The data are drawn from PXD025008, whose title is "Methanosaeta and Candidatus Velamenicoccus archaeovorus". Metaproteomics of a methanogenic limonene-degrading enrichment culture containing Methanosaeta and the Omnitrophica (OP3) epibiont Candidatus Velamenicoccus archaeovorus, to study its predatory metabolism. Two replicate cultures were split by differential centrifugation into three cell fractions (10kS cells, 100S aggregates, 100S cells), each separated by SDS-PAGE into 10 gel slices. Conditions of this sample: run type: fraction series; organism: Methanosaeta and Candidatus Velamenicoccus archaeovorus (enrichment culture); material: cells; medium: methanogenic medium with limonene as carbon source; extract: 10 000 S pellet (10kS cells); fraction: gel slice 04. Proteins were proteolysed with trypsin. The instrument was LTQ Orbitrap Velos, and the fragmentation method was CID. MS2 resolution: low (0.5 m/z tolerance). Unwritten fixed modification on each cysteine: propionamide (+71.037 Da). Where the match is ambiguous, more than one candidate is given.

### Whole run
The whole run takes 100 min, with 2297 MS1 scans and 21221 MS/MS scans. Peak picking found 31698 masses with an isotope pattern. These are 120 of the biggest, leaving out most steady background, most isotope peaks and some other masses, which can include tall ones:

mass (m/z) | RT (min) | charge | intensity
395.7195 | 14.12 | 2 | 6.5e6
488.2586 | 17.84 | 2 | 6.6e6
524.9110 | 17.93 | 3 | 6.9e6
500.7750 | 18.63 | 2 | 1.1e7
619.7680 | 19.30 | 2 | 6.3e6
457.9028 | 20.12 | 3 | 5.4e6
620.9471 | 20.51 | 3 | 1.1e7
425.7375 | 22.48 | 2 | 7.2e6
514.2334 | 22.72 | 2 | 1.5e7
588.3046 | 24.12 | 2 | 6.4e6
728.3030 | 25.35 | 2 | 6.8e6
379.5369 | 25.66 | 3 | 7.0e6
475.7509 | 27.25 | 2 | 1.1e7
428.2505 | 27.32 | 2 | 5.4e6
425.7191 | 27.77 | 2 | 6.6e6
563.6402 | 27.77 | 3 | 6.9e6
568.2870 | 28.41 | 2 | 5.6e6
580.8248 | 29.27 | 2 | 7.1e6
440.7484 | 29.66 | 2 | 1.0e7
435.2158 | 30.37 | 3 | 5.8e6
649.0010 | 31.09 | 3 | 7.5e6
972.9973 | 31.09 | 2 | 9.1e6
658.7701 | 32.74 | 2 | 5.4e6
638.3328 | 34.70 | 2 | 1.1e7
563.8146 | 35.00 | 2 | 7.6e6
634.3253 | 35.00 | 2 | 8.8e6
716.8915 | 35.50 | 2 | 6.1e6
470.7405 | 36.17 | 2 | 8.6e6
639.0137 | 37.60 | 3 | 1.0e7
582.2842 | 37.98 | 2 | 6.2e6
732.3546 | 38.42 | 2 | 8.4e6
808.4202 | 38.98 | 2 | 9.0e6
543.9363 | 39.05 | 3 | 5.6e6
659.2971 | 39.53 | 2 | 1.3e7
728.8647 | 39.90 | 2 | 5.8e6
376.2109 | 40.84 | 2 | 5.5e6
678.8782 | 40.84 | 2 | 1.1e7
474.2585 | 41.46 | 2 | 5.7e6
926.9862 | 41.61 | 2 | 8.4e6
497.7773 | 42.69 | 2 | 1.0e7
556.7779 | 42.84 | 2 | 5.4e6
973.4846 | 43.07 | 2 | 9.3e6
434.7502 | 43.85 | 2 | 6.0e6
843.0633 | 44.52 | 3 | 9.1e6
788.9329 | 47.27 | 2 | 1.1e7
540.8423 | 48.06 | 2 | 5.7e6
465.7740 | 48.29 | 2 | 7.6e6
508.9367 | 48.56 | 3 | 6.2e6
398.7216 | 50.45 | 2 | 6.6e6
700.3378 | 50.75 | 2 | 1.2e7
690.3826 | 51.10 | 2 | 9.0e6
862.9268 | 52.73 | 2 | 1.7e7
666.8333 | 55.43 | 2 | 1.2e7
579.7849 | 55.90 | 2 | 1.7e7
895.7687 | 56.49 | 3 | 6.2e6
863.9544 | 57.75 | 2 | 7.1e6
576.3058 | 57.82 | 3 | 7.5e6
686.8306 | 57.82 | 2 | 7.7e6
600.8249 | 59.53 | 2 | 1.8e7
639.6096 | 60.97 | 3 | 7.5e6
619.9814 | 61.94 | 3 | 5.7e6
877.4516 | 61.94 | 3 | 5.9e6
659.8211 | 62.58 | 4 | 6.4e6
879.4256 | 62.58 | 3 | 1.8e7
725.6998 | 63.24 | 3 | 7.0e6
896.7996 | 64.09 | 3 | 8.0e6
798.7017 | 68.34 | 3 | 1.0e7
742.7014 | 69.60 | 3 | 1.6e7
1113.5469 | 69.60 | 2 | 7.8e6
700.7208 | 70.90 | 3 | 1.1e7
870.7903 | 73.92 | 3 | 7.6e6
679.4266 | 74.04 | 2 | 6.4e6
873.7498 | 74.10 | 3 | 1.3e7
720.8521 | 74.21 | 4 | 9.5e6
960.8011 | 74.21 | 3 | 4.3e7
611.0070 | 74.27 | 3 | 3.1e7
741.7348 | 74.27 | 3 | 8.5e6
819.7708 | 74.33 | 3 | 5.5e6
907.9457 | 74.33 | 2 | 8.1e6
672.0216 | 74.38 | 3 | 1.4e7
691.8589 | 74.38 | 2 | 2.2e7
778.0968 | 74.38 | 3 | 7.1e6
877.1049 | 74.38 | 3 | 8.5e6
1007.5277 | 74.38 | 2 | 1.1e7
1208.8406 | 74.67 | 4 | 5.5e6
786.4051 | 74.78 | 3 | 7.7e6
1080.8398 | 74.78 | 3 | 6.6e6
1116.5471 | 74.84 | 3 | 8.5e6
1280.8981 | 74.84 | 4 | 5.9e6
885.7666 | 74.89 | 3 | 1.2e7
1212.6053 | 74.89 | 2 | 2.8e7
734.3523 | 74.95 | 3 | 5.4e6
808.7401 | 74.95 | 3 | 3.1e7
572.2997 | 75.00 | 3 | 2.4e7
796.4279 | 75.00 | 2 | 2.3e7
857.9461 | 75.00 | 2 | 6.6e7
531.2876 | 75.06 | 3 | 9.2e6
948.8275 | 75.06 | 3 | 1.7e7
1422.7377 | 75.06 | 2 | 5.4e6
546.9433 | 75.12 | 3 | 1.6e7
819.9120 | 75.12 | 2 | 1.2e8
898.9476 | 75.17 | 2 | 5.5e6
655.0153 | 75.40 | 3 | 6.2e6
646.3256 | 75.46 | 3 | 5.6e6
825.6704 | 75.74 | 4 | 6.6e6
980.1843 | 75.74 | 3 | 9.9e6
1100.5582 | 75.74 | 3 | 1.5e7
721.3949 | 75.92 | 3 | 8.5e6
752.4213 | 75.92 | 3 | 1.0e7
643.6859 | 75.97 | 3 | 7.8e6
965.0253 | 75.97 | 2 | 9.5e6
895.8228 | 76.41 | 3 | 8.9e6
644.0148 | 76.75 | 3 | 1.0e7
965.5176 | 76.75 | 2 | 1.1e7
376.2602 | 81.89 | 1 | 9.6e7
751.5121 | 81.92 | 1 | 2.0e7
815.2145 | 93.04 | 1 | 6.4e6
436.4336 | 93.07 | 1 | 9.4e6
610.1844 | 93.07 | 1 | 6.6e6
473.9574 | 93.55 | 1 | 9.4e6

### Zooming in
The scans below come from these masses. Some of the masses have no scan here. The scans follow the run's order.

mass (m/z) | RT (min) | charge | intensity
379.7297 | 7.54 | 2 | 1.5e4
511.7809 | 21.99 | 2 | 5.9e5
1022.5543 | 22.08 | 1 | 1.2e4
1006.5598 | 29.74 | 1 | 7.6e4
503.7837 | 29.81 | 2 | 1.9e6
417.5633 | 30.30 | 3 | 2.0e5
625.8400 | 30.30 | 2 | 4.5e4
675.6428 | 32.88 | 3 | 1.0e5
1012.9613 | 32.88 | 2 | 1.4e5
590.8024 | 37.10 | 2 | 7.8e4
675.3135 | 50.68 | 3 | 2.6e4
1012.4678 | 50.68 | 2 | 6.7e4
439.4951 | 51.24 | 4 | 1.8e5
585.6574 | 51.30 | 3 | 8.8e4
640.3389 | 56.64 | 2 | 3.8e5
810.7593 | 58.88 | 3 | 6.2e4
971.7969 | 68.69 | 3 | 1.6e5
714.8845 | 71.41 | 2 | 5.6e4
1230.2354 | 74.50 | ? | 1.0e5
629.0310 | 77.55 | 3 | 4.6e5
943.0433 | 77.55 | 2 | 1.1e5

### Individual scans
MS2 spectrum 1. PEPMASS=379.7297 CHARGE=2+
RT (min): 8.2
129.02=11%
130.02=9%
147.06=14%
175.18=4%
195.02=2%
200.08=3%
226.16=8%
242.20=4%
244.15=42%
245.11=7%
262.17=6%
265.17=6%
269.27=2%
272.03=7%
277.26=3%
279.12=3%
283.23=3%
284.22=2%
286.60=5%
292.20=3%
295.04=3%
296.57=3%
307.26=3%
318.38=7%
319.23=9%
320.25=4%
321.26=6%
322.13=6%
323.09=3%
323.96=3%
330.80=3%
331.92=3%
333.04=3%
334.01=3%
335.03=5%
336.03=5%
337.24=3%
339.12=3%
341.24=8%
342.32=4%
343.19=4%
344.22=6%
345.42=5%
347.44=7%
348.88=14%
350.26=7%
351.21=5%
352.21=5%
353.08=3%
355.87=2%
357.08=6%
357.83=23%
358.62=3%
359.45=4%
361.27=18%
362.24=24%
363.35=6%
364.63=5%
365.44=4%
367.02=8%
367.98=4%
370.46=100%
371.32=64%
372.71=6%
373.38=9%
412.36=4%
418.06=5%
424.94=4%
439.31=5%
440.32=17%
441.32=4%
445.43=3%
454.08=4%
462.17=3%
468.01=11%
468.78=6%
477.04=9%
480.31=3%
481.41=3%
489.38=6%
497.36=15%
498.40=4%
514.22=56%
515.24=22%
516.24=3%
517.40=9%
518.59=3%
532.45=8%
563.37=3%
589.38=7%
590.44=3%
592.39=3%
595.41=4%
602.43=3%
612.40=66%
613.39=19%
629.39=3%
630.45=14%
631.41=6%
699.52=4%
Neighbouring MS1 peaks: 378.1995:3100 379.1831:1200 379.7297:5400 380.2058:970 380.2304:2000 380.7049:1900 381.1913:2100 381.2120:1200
Ion assignments:
370.46 → p-H2O++
612.40 → b6+
244.15 → y2-H2O+
613.39 → b6+ isotope
440.32 → b4+
497.36 → b5+
147.06 → y1+
129.02 → a1+ or y1-H2O+
319.23 → y3+
341.24 → b3+
489.38 → y5+
262.17 → y2+
441.32 → b4+ isotope
498.40 → b5+ isotope
242.20 → a2+
480.31 → b5-NH3+
602.43 → y6+
Possible sequences:
1) RLAVGDK, secure

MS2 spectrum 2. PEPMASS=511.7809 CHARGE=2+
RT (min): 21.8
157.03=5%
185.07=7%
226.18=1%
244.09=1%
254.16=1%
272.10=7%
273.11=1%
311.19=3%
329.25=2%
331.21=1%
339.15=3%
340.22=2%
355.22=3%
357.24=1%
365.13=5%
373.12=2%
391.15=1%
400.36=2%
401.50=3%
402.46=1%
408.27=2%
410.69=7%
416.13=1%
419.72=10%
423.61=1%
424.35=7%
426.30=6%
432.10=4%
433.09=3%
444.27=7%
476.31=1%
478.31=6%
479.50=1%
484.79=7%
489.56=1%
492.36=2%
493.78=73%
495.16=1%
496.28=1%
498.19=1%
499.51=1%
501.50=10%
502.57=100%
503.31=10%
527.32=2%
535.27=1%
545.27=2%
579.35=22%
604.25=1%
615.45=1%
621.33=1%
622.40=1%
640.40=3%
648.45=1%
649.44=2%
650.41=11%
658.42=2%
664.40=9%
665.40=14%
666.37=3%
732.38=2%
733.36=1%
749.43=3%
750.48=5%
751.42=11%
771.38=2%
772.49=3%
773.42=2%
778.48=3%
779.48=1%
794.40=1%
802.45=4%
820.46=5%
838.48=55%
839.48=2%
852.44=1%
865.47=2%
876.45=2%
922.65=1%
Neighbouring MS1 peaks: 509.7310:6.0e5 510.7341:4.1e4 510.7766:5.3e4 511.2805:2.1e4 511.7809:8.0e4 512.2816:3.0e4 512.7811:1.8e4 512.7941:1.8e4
Ion assignments:
502.57 → p-H2O++
838.48 → y8+
579.35 → y5+
650.41 → y6+
751.42 → y7+
419.72 → y8++
272.10 → b3+
444.27 → b5+
185.07 → b2+
478.31 → y4+
426.30 → b5-H2O+
365.13 → y3+
820.46 → y8-H2O+
355.22 → b4-H2O+
640.40 → b7-H2O+
545.27 → b6+
373.12 → b4+
839.48 → y8+ isotope
479.50 → y4+ isotope
Possible sequences:
1) AISTATIM(+15.99)AK, secure

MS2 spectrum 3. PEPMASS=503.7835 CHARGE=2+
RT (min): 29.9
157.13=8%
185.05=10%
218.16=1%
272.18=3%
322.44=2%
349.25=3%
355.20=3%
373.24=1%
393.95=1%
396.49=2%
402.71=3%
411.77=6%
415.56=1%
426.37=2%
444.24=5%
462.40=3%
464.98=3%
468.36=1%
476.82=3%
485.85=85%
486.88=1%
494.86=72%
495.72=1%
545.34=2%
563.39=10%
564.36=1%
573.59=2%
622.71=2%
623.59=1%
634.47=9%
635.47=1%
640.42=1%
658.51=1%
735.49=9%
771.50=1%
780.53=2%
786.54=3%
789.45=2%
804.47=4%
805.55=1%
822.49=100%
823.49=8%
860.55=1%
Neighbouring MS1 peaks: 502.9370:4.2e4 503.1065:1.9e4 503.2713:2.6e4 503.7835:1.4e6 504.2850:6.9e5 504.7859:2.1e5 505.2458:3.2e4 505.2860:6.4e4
Relative to scan 2, this peptide measures about 15.99 Da lighter. Recurring here: that scan's b2+ and b3+. Shifted by that mass: that scan's y3+ to 349.25, y4+ to 462.40, y5+ to 563.39, y6+ to 634.47, y7+ to 735.49.
Ion assignments:
822.49 → y8+
494.86 → p-H2O++
563.39 → y5+
185.05 → b2+
735.49 → y7+
634.47 → y6+
157.13 → a2+
823.49 → y8+ isotope
411.77 → y8++
804.47 → y8-H2O+
272.18 → b3+
355.20 → b4-H2O+
349.25 → y3+
462.40 → y4+
426.37 → b5-H2O+
789.45 → b8+
860.55 → b9+
564.36 → y5+ isotope
218.16 → y2+
635.47 → y6+ isotope
Possible sequences:
1) AISTATIMAK, secure

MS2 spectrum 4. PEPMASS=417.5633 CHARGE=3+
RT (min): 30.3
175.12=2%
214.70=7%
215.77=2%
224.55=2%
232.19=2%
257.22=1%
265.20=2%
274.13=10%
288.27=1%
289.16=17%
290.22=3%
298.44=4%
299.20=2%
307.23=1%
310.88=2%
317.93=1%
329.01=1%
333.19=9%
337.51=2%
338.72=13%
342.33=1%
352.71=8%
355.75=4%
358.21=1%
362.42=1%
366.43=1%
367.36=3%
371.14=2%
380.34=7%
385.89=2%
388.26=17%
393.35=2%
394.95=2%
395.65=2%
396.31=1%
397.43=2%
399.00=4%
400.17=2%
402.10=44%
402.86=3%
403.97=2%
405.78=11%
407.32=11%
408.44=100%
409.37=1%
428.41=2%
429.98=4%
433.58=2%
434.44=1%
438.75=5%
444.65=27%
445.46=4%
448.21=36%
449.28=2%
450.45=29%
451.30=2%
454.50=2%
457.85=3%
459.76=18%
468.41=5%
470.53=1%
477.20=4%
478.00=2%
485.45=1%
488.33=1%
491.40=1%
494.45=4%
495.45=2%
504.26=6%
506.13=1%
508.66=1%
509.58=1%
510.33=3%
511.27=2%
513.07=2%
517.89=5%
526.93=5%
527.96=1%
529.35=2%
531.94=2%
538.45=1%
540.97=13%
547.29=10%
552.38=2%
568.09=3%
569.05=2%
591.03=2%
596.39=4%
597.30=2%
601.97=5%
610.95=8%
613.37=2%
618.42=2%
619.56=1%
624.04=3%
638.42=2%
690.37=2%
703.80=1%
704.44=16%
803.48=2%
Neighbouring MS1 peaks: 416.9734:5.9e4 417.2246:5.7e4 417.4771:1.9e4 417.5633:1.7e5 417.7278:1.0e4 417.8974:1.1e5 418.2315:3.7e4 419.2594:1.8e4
Ion assignments:
402.10 → b7++
448.21 → y4+
459.76 → b8++
704.44 → b6+
540.97 → y9++
274.13 → y5++
547.29 → y5+
333.19 → y3+
352.71 → b6++
355.75 → y6++
449.28 → y4+ isotope
Possible sequences:
1) GIKEIYVDGTR, secure

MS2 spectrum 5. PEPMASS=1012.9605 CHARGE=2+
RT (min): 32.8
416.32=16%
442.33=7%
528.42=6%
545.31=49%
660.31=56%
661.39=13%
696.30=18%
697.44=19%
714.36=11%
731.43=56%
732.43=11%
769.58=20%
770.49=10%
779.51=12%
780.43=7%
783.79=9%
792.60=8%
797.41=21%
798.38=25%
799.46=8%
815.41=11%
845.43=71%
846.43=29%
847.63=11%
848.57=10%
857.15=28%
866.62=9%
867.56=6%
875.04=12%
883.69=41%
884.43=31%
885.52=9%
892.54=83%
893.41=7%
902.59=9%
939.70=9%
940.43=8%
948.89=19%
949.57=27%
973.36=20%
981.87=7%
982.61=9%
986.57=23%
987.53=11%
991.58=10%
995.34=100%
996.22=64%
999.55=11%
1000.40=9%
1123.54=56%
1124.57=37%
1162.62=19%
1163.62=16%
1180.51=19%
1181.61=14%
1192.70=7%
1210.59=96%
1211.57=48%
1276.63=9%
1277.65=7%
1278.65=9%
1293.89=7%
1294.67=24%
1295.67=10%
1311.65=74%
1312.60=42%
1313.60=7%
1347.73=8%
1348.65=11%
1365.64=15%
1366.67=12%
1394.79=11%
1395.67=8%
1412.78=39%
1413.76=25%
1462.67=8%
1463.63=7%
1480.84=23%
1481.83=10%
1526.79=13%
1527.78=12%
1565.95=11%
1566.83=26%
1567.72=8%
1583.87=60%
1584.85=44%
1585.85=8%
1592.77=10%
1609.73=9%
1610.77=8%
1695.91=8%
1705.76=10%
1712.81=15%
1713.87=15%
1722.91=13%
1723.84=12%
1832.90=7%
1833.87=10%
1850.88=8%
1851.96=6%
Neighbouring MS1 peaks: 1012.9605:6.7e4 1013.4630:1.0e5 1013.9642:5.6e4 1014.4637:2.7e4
Ion assignments:
1210.59 → y10+
892.54 → y16++
1311.65 → y11+
845.43 → y7+
1583.87 → y14+
1123.54 → y9+
660.31 → y5+
731.43 → y6+
545.31 → y4+
1211.57 → y10+ isotope
1584.85 → y14+ isotope
1312.60 → y11+ isotope
1412.78 → y12+
1124.57 → y9+ isotope
884.43 → b10-H2O+
846.43 → y7+ isotope
857.15 → y15++
1413.76 → y12+ isotope
798.38 → b9-NH3+
1294.67 → b13+
797.41 → b9-H2O+
1180.51 → b12+
697.44 → b8-NH3+
1162.62 → b12-H2O+
948.89 → y17++
696.30 → b8-H2O+
416.32 → y3+
1163.62 → b12-H2O+ isotope
1712.81 → y15+
1713.87 → y15+ isotope
1365.64 → b14+
1181.61 → b12+ isotope
1722.91 → b17+
1526.79 → y13+
661.39 → y5+ isotope
1366.67 → b14+ isotope
1723.84 → b17+ isotope
1527.78 → y13+ isotope
714.36 → b8+
732.43 → y6+ isotope
815.41 → b9+
999.55 → b11-H2O+
1348.65 → b14-NH3+
1705.76 → b17-NH3+
1295.67 → b13+ isotope
1592.77 → b16-NH3+
1833.87 → b18-NH3+
902.59 → b10+
1609.73 → b16+
885.52 → b10-H2O+ isotope
1276.63 → b13-H2O+
1000.40 → b11-H2O+ isotope
1462.67 → b15-H2O+
1347.73 → b14-H2O+
792.60 → y14++
1850.88 → b18+
799.46 → b9-NH3+ isotope
1610.77 → b16+ isotope
442.33 → b5+
1832.90 → b18-H2O+
1192.70 → y10-H2O+
1851.96 → b18+ isotope
528.42 → y4-NH3+
Possible sequences:
1) GAIAEGNTTSDYNADEIQR, secure

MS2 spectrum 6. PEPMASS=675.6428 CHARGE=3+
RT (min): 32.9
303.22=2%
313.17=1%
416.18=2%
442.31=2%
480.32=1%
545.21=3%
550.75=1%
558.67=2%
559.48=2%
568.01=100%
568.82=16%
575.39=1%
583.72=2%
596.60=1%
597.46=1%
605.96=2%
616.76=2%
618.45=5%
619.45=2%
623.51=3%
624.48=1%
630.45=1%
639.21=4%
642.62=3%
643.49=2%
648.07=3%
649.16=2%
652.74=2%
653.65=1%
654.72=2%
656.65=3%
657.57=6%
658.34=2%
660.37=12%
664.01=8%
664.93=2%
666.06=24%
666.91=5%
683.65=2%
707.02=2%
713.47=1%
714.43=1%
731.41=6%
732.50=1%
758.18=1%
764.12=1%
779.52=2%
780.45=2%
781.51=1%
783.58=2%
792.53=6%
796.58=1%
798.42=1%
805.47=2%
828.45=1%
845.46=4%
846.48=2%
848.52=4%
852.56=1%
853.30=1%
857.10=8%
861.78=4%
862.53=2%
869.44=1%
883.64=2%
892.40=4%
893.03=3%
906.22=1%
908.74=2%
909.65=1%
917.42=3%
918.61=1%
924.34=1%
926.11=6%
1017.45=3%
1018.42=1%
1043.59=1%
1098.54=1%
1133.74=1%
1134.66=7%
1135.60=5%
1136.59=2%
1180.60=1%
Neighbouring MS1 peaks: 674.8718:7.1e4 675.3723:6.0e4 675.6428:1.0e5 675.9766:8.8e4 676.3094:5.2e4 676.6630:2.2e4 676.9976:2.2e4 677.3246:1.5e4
The same neutral mass as scan 5, at another charge and at about the same time. Shared peaks include scan 5's y3+, y4+, y5+, y6+, y7+, y14++, y15++ and y16++.
Ion assignments:
660.37 → y5+
857.10 → y15++
731.41 → y6+
792.53 → y14++
926.11 → b18++
845.46 → y7+
892.40 → y16++
1017.45 → b11+
545.21 → y4+
416.18 → y3+
846.48 → y7+ isotope
732.50 → y6+ isotope
1018.42 → b11+ isotope
Possible sequences:
1) GAIAEGNTTSDYNADEIQR, secure

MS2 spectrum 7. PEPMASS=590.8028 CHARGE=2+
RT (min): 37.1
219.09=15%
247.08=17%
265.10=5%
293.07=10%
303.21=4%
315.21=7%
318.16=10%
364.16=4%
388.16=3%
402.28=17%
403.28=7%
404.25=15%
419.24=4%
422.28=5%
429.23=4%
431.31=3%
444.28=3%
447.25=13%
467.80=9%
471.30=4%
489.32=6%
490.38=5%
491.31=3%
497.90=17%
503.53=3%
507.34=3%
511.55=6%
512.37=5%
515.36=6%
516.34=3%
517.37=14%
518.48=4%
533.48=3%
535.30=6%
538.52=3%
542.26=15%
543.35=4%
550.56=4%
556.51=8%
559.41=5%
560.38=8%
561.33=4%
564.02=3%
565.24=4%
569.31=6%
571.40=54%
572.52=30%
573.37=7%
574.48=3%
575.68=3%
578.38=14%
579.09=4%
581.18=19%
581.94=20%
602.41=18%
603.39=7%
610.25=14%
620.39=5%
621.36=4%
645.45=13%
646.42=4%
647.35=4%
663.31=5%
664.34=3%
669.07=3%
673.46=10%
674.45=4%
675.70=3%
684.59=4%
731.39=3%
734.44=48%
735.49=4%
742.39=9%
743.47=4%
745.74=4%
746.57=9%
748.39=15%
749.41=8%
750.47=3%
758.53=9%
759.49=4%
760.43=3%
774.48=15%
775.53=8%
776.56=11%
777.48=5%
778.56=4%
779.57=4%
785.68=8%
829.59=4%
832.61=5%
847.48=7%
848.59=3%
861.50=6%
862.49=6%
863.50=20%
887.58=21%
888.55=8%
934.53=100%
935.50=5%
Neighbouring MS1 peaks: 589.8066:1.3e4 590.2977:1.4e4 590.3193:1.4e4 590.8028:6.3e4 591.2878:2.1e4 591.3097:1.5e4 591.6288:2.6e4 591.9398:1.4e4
Ion assignments:
934.53 → y8+
571.40 → y5+
734.44 → y6+
863.50 → y7+
581.94 → p-H2O++
247.08 → b2+
517.37 → y9++
610.25 → b5+
447.25 → b4+
318.16 → b3+
467.80 → y8++
735.49 → y6+ isotope
429.23 → b4-H2O+
419.24 → a4+
Possible sequences:
1) FVAEYPEVAR, secure

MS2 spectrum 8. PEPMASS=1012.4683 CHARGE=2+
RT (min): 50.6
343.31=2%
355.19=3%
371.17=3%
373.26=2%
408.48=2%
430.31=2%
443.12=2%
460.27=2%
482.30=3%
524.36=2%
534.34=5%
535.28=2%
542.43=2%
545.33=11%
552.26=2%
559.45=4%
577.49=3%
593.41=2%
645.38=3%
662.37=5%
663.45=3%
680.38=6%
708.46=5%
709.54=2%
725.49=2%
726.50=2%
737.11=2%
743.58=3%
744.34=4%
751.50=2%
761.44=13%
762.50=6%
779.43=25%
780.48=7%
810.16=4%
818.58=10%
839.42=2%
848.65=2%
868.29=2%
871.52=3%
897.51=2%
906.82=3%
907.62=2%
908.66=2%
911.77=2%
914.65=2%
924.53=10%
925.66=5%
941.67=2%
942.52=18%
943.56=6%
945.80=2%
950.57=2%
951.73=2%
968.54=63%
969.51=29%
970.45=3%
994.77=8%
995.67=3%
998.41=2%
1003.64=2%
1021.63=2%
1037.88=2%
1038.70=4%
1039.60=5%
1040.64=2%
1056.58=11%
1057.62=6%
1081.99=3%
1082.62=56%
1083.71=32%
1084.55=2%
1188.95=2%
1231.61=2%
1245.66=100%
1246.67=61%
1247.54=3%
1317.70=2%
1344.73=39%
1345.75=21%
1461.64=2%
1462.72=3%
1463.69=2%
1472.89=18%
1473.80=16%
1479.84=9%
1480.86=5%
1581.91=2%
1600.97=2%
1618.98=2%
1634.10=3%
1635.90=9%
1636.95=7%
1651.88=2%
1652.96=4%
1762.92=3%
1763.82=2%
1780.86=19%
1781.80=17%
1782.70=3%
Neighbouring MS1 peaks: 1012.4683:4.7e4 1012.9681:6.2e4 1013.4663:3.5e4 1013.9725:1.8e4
Ion assignments:
1245.66 → y10+
968.54 → y8+
1246.67 → y10+ isotope
1082.62 → y9+
1344.73 → y11+
1083.71 → y9+ isotope
969.51 → y8+ isotope
779.43 → b7+
1345.75 → y11+ isotope
1780.86 → b15+
1472.89 → y12+
942.52 → b8+
1781.80 → b15+ isotope
1473.80 → y12+ isotope
761.44 → b7-H2O+
1056.58 → b9+
545.33 → y5+
818.58 → y13++
924.53 → b8-H2O+
1479.84 → b12+
1635.90 → y13+
780.48 → b7+ isotope
1636.95 → y13+ isotope
943.56 → b8+ isotope
1057.62 → b9+ isotope
680.38 → b6+
925.66 → b8-H2O+ isotope
1480.86 → b12+ isotope
708.46 → y6+
1039.60 → b9-NH3+
662.37 → b6-H2O+
534.34 → b5-H2O+
1462.72 → b12-NH3+
371.17 → b4-H2O+
355.19 → y3-H2O+
871.52 → y7+
1762.92 → b15-H2O+
1040.64 → b9-NH3+ isotope
524.36 → a5+
751.50 → a7+
552.26 → b5+
1461.64 → b12-H2O+
535.28 → b5-H2O+ isotope
1463.69 → b12-NH3+ isotope
950.57 → y8-H2O+
709.54 → y6+ isotope
373.26 → y3+
Possible sequences:
1) SDSVYQVYNPYYTAEPK, secure

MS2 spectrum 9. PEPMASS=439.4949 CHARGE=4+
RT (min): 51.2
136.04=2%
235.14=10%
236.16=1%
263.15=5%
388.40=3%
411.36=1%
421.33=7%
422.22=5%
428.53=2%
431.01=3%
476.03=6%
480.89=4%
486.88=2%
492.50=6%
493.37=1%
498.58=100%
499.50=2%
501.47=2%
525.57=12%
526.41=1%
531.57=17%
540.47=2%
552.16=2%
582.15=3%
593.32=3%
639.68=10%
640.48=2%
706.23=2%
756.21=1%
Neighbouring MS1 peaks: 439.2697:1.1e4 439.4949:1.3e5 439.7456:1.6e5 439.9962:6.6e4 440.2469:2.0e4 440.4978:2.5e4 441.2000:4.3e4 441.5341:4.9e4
Ion assignments:
498.58 → y13+++
531.57 → y14+++ or b9-H2O++
525.57 → y9++
235.14 → a2+
639.68 → y11++
476.03 → y8++
492.50 → y4+
263.15 → b2+
388.40 → y10+++
593.32 → b5+
582.15 → y10++
540.47 → b9++
493.37 → y4+ isotope
Possible sequences:
1) YVSQDLVHHIAFVVK, secure

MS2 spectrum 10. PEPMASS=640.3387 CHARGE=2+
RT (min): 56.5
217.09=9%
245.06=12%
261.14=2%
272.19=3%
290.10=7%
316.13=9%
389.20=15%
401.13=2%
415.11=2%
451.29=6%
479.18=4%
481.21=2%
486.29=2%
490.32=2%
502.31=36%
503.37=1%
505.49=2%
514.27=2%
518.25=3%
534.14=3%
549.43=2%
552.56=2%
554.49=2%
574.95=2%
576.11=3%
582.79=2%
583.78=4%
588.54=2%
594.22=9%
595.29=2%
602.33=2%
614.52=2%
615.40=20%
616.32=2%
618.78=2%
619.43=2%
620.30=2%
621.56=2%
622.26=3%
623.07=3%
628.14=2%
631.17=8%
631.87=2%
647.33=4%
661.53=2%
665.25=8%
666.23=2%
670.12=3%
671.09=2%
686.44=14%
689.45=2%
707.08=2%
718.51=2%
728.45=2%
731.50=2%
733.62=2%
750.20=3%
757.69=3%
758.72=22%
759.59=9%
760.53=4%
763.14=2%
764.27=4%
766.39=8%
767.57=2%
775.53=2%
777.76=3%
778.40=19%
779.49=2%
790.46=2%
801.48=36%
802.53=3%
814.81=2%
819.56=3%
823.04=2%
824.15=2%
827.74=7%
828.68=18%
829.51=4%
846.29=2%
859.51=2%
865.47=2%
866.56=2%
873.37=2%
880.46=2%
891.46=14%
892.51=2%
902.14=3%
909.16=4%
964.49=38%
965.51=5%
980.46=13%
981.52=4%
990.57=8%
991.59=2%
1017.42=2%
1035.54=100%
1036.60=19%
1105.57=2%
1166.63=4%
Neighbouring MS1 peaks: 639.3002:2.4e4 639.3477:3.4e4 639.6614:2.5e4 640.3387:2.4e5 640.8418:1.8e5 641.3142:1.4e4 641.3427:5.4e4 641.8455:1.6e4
Ion assignments:
1035.54 → y9+
964.49 → y8+
502.31 → y4+
801.48 → y7+
615.40 → y5+
1036.60 → y9+ isotope
778.40 → b7+
389.20 → y3+
891.46 → b8+
686.44 → y6+
245.06 → b2+
217.09 → a2+
594.22 → b5+
316.13 → b3+
631.17 → p-H2O++
990.57 → b9+
665.25 → b6+
290.10 → y2+
451.29 → a4+
965.51 → y8+ isotope
583.78 → y10++
647.33 → b6-H2O+
1166.63 → y10+
479.18 → b4+
802.53 → y7+ isotope
272.19 → y2-H2O+
518.25 → y9++
779.49 → b7+ isotope
991.59 → b9+ isotope
892.51 → b8+ isotope
616.32 → y5+ isotope
595.29 → b5+ isotope
666.23 → b6+ isotope
503.37 → y4+ isotope
Possible sequences:
1) LMAYDAILVDR, secure

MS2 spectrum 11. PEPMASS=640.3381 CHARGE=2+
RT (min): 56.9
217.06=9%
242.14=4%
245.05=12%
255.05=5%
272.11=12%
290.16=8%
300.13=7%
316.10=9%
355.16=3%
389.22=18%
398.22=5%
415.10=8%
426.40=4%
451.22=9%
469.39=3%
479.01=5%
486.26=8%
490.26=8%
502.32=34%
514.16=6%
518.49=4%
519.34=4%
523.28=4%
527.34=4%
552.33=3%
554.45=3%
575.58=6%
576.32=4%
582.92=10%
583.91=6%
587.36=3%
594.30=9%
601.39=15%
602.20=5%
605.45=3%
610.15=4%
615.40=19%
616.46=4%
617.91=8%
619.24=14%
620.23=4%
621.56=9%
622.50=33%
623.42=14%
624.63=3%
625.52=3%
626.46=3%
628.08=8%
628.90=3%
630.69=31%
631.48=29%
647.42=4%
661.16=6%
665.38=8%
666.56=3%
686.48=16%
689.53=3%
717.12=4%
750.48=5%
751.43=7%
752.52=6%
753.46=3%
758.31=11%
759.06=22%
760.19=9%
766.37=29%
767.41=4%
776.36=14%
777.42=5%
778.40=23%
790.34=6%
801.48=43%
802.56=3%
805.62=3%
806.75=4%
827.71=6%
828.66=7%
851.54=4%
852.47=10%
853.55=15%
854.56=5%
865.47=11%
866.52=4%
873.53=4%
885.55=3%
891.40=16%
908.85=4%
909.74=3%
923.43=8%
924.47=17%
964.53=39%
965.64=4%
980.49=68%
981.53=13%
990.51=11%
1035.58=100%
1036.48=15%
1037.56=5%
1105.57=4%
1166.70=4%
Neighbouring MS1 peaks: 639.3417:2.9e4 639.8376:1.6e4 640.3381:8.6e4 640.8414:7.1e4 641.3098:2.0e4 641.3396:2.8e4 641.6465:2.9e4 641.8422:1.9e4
The same precursor as scan 10 and at about the same time. Shared peaks include that scan's y3+, y4+, y5+, y6+, y7+, y8+, y9+ and y10+.
Ion assignments:
1035.58 → y9+
801.48 → y7+
964.53 → y8+
502.32 → y4+
778.40 → b7+
615.40 → y5+
389.22 → y3+
686.48 → y6+
891.40 → b8+
1036.48 → y9+ isotope
272.11 → y2-H2O+
245.05 → b2+
990.51 → b9+
451.22 → a4+
316.10 → b3+
217.06 → a2+
594.30 → b5+
665.38 → b6+
290.16 → y2+
616.46 → y5+ isotope
1166.70 → y10+
576.32 → b5-H2O+
1105.57 → b10+
873.53 → b8-H2O+
965.64 → y8+ isotope
666.56 → b6+ isotope
802.56 → y7+ isotope
Possible sequences:
1) LMAYDAILVDR, secure

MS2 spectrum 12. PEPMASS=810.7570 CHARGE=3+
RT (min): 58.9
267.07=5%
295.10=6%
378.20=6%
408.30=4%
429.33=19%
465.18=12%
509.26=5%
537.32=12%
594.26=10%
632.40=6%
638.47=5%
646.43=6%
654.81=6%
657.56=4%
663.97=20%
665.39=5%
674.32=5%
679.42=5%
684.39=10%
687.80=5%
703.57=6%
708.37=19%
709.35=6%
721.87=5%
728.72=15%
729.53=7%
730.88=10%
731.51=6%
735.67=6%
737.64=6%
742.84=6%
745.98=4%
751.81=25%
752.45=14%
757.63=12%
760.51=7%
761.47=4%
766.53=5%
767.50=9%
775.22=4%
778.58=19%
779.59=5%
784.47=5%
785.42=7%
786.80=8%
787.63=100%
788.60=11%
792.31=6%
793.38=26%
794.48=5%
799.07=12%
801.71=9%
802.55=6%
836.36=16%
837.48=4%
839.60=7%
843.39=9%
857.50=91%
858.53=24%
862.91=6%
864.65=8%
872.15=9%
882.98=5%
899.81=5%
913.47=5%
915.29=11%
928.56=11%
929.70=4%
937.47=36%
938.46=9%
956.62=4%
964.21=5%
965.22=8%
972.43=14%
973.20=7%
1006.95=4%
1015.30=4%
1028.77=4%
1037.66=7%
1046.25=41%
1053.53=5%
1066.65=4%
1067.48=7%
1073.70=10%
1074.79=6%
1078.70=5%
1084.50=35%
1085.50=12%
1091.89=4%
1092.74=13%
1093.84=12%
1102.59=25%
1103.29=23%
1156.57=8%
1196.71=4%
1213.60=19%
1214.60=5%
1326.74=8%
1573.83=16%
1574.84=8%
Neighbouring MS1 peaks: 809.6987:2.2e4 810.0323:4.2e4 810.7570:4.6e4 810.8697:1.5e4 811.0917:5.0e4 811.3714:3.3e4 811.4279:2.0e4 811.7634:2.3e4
Ion assignments:
787.63 → b14++
857.50 → y8+
1046.25 → y19++
751.81 → b13++
1102.59 → y20++
858.53 → y8+ isotope
778.58 → b14-H2O++
429.33 → y8++
1573.83 → b14+
836.36 → b15++
972.43 → y18++
757.63 → y14++
928.56 → y9+
915.29 → y17++
1073.70 → b9+
864.65 → y16++ or b16++
1574.84 → b14+ isotope
760.51 → y7+
632.40 → y5+
1074.79 → b9+ isotope
687.80 → b12++
1006.95 → b19++
761.47 → y7+ isotope
929.70 → y9+ isotope
Possible sequences:
1) LIIFDTTLRDGEQAPGATLNER, secure

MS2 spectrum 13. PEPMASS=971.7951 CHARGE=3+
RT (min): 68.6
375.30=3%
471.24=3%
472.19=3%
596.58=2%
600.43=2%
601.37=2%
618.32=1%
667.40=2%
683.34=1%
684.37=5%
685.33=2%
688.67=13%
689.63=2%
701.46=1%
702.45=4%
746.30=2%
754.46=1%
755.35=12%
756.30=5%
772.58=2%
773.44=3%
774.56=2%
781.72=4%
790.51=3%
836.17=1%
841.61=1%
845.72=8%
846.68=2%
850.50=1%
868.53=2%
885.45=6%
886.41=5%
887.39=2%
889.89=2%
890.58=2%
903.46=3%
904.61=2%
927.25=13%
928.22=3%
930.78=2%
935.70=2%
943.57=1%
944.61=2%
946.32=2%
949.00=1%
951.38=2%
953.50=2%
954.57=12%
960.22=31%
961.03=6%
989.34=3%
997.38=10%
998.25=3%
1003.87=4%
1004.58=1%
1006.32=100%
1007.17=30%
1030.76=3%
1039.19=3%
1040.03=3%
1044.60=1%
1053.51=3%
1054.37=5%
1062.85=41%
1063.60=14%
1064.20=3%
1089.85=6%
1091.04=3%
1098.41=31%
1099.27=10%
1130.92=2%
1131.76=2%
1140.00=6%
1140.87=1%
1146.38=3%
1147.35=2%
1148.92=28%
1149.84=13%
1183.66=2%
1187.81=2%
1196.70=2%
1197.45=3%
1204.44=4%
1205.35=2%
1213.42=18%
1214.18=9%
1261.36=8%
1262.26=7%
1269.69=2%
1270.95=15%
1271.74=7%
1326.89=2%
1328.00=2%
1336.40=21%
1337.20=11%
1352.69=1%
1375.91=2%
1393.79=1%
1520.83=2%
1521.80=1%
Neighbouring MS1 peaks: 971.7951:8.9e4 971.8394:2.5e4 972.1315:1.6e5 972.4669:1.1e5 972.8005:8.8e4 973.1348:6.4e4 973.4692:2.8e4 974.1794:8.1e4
Ion assignments:
1006.32 → y17++
1062.85 → y18++
960.22 → b9+
1098.41 → y19++
1148.92 → y20++
1336.40 → y23++
1213.42 → y21++
1270.95 → y22++
927.25 → y15++
688.67 → y11++
997.38 → y17-H2O++ or y17-NH3++
1261.36 → b22-H2O++
845.72 → y14++
961.03 → b9+ isotope
375.30 → y3+
471.24 → b4-H2O+
903.46 → b8+
1375.91 → y11+
904.61 → b8+ isotope
Possible sequences:
1) QNMDETALGTYQADAIWVYRPDLSR, secure

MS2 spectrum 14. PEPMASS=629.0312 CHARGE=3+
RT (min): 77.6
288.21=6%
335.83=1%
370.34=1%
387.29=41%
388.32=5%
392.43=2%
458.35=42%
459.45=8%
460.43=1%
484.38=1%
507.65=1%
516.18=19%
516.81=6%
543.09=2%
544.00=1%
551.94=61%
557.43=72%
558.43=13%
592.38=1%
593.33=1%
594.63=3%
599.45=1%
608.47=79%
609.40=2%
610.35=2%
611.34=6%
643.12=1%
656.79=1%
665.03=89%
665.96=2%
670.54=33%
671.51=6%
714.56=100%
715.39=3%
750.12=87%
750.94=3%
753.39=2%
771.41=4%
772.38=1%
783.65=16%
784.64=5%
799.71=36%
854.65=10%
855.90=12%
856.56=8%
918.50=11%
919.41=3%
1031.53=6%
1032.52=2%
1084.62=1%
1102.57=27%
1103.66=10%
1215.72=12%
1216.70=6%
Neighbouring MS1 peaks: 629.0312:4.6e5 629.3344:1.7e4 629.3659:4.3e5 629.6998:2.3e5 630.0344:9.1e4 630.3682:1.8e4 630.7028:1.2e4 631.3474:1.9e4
Ion assignments:
714.56 → b13++
665.03 → b12++
750.12 → b14++
608.47 → b11++
557.43 → y5+
551.94 → b10++
458.35 → y4+
387.29 → y3+
799.71 → b15++
670.54 → y6+
1102.57 → b10+
516.18 → b9++
783.65 → y7+
558.43 → y5+ isotope
855.90 → b16++
1215.72 → b11+
918.50 → b8+
854.65 → y8+
1103.66 → b10+ isotope
459.45 → y4+ isotope
671.51 → y6+ isotope
288.21 → y2+
1031.53 → b9+
1216.70 → b11+ isotope
388.32 → y3+ isotope
784.64 → y7+ isotope
771.41 → b7+
919.41 → b8+ isotope
392.43 → y7++
1032.52 → b9+ isotope
772.38 → b7+ isotope
Possible sequences:
1) TPEDSLQFLAILVAVLR, secure

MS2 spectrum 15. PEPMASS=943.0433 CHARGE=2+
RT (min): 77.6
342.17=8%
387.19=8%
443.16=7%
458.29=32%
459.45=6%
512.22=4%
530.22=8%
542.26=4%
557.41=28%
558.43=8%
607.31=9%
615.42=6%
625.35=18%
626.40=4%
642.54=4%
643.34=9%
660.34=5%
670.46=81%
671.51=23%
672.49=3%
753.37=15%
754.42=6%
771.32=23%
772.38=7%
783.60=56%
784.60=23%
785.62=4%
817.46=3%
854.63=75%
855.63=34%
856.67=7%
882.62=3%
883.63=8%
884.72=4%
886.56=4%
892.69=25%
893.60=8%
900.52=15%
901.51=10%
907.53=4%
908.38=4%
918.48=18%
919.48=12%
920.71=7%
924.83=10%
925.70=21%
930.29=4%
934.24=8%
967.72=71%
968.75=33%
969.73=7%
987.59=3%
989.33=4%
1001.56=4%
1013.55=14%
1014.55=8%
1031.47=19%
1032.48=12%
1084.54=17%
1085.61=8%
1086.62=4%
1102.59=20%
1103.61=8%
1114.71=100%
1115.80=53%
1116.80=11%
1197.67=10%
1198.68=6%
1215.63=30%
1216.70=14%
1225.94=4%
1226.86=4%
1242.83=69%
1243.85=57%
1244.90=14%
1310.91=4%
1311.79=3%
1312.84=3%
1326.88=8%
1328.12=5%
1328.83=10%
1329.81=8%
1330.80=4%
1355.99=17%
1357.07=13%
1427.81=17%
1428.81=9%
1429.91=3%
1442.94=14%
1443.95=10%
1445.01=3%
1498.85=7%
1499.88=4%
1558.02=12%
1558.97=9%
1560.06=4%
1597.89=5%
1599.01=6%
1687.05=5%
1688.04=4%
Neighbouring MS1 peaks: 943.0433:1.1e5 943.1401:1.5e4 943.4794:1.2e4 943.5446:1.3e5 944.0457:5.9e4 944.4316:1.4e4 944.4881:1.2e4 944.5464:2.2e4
Same neutral mass as scan 14, at another charge and at about the same time. Recurring here: that scan's b10+, b11+, y3+, y4+, y5+, y6+, y7+ and y8+.
Ion assignments:
1114.71 → y10+
670.46 → y6+
854.63 → y8+
967.72 → y9+
1242.83 → y11+
1243.85 → y11+ isotope
783.60 → y7+
1115.80 → y10+ isotope
855.63 → y8+ isotope
968.75 → y9+ isotope
458.29 → y4+
1215.63 → b11+
557.41 → y5+
892.69 → y16++
784.60 → y7+ isotope
671.51 → y6+ isotope
771.32 → b7+
1102.59 → b10+
1031.47 → b9+
918.48 → b8+
625.35 → b6-H2O+
1355.99 → y12+
1084.54 → b10-H2O+
1427.81 → b13+
753.37 → b7-H2O+
900.52 → b8-H2O+
1013.55 → b9-H2O+
1442.94 → y13+
1216.70 → b11+ isotope
1357.07 → y12+ isotope
1032.48 → b9+ isotope
919.48 → b8+ isotope
1558.02 → y14+
1443.95 → y13+ isotope
1197.67 → b11-H2O+
901.51 → b8-H2O+ isotope
1328.83 → b12+
1428.81 → b13+ isotope
1558.97 → y14+ isotope
643.34 → b6+
530.22 → b5+
934.24 → p-H2O++
558.43 → y5+ isotope
1103.61 → b10+ isotope
1329.81 → b12+ isotope
387.19 → y3+
443.16 → b4+
1498.85 → b14+
772.38 → b7+ isotope
1599.01 → b15+ isotope
459.45 → y4+ isotope
615.42 → a6+
1597.89 → b15+
1687.05 → y15+
512.22 → b5-H2O+
1688.04 → y15+ isotope
626.40 → b6-H2O+ isotope
1499.88 → b14+ isotope
Possible sequences:
1) TPEDSLQFLAILVAVLR, secure

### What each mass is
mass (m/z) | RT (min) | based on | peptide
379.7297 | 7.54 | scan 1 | RLAVGDK
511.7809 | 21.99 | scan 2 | AISTATIM(+15.99)AK
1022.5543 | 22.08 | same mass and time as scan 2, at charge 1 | AISTATIM(+15.99)AK
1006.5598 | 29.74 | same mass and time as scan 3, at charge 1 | AISTATIMAK
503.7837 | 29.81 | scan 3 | AISTATIMAK
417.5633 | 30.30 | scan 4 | GIKEIYVDGTR
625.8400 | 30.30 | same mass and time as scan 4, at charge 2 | GIKEIYVDGTR
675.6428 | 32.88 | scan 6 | GAIAEGNTTSDYNADEIQR
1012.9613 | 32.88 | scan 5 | GAIAEGNTTSDYNADEIQR
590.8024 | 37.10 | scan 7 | FVAEYPEVAR
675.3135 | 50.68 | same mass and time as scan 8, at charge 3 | SDSVYQVYNPYYTAEPK
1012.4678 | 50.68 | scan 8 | SDSVYQVYNPYYTAEPK
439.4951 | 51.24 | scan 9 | YVSQDLVHHIAFVVK
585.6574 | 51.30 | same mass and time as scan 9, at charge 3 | YVSQDLVHHIAFVVK
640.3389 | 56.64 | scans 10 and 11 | LMAYDAILVDR
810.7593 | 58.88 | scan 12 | LIIFDTTLRDGEQAPGATLNER
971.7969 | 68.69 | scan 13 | QNMDETALGTYQADAIWVYRPDLSR
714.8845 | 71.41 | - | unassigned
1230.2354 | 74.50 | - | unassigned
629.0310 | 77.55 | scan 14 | TPEDSLQFLAILVAVLR
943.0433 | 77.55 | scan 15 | TPEDSLQFLAILVAVLR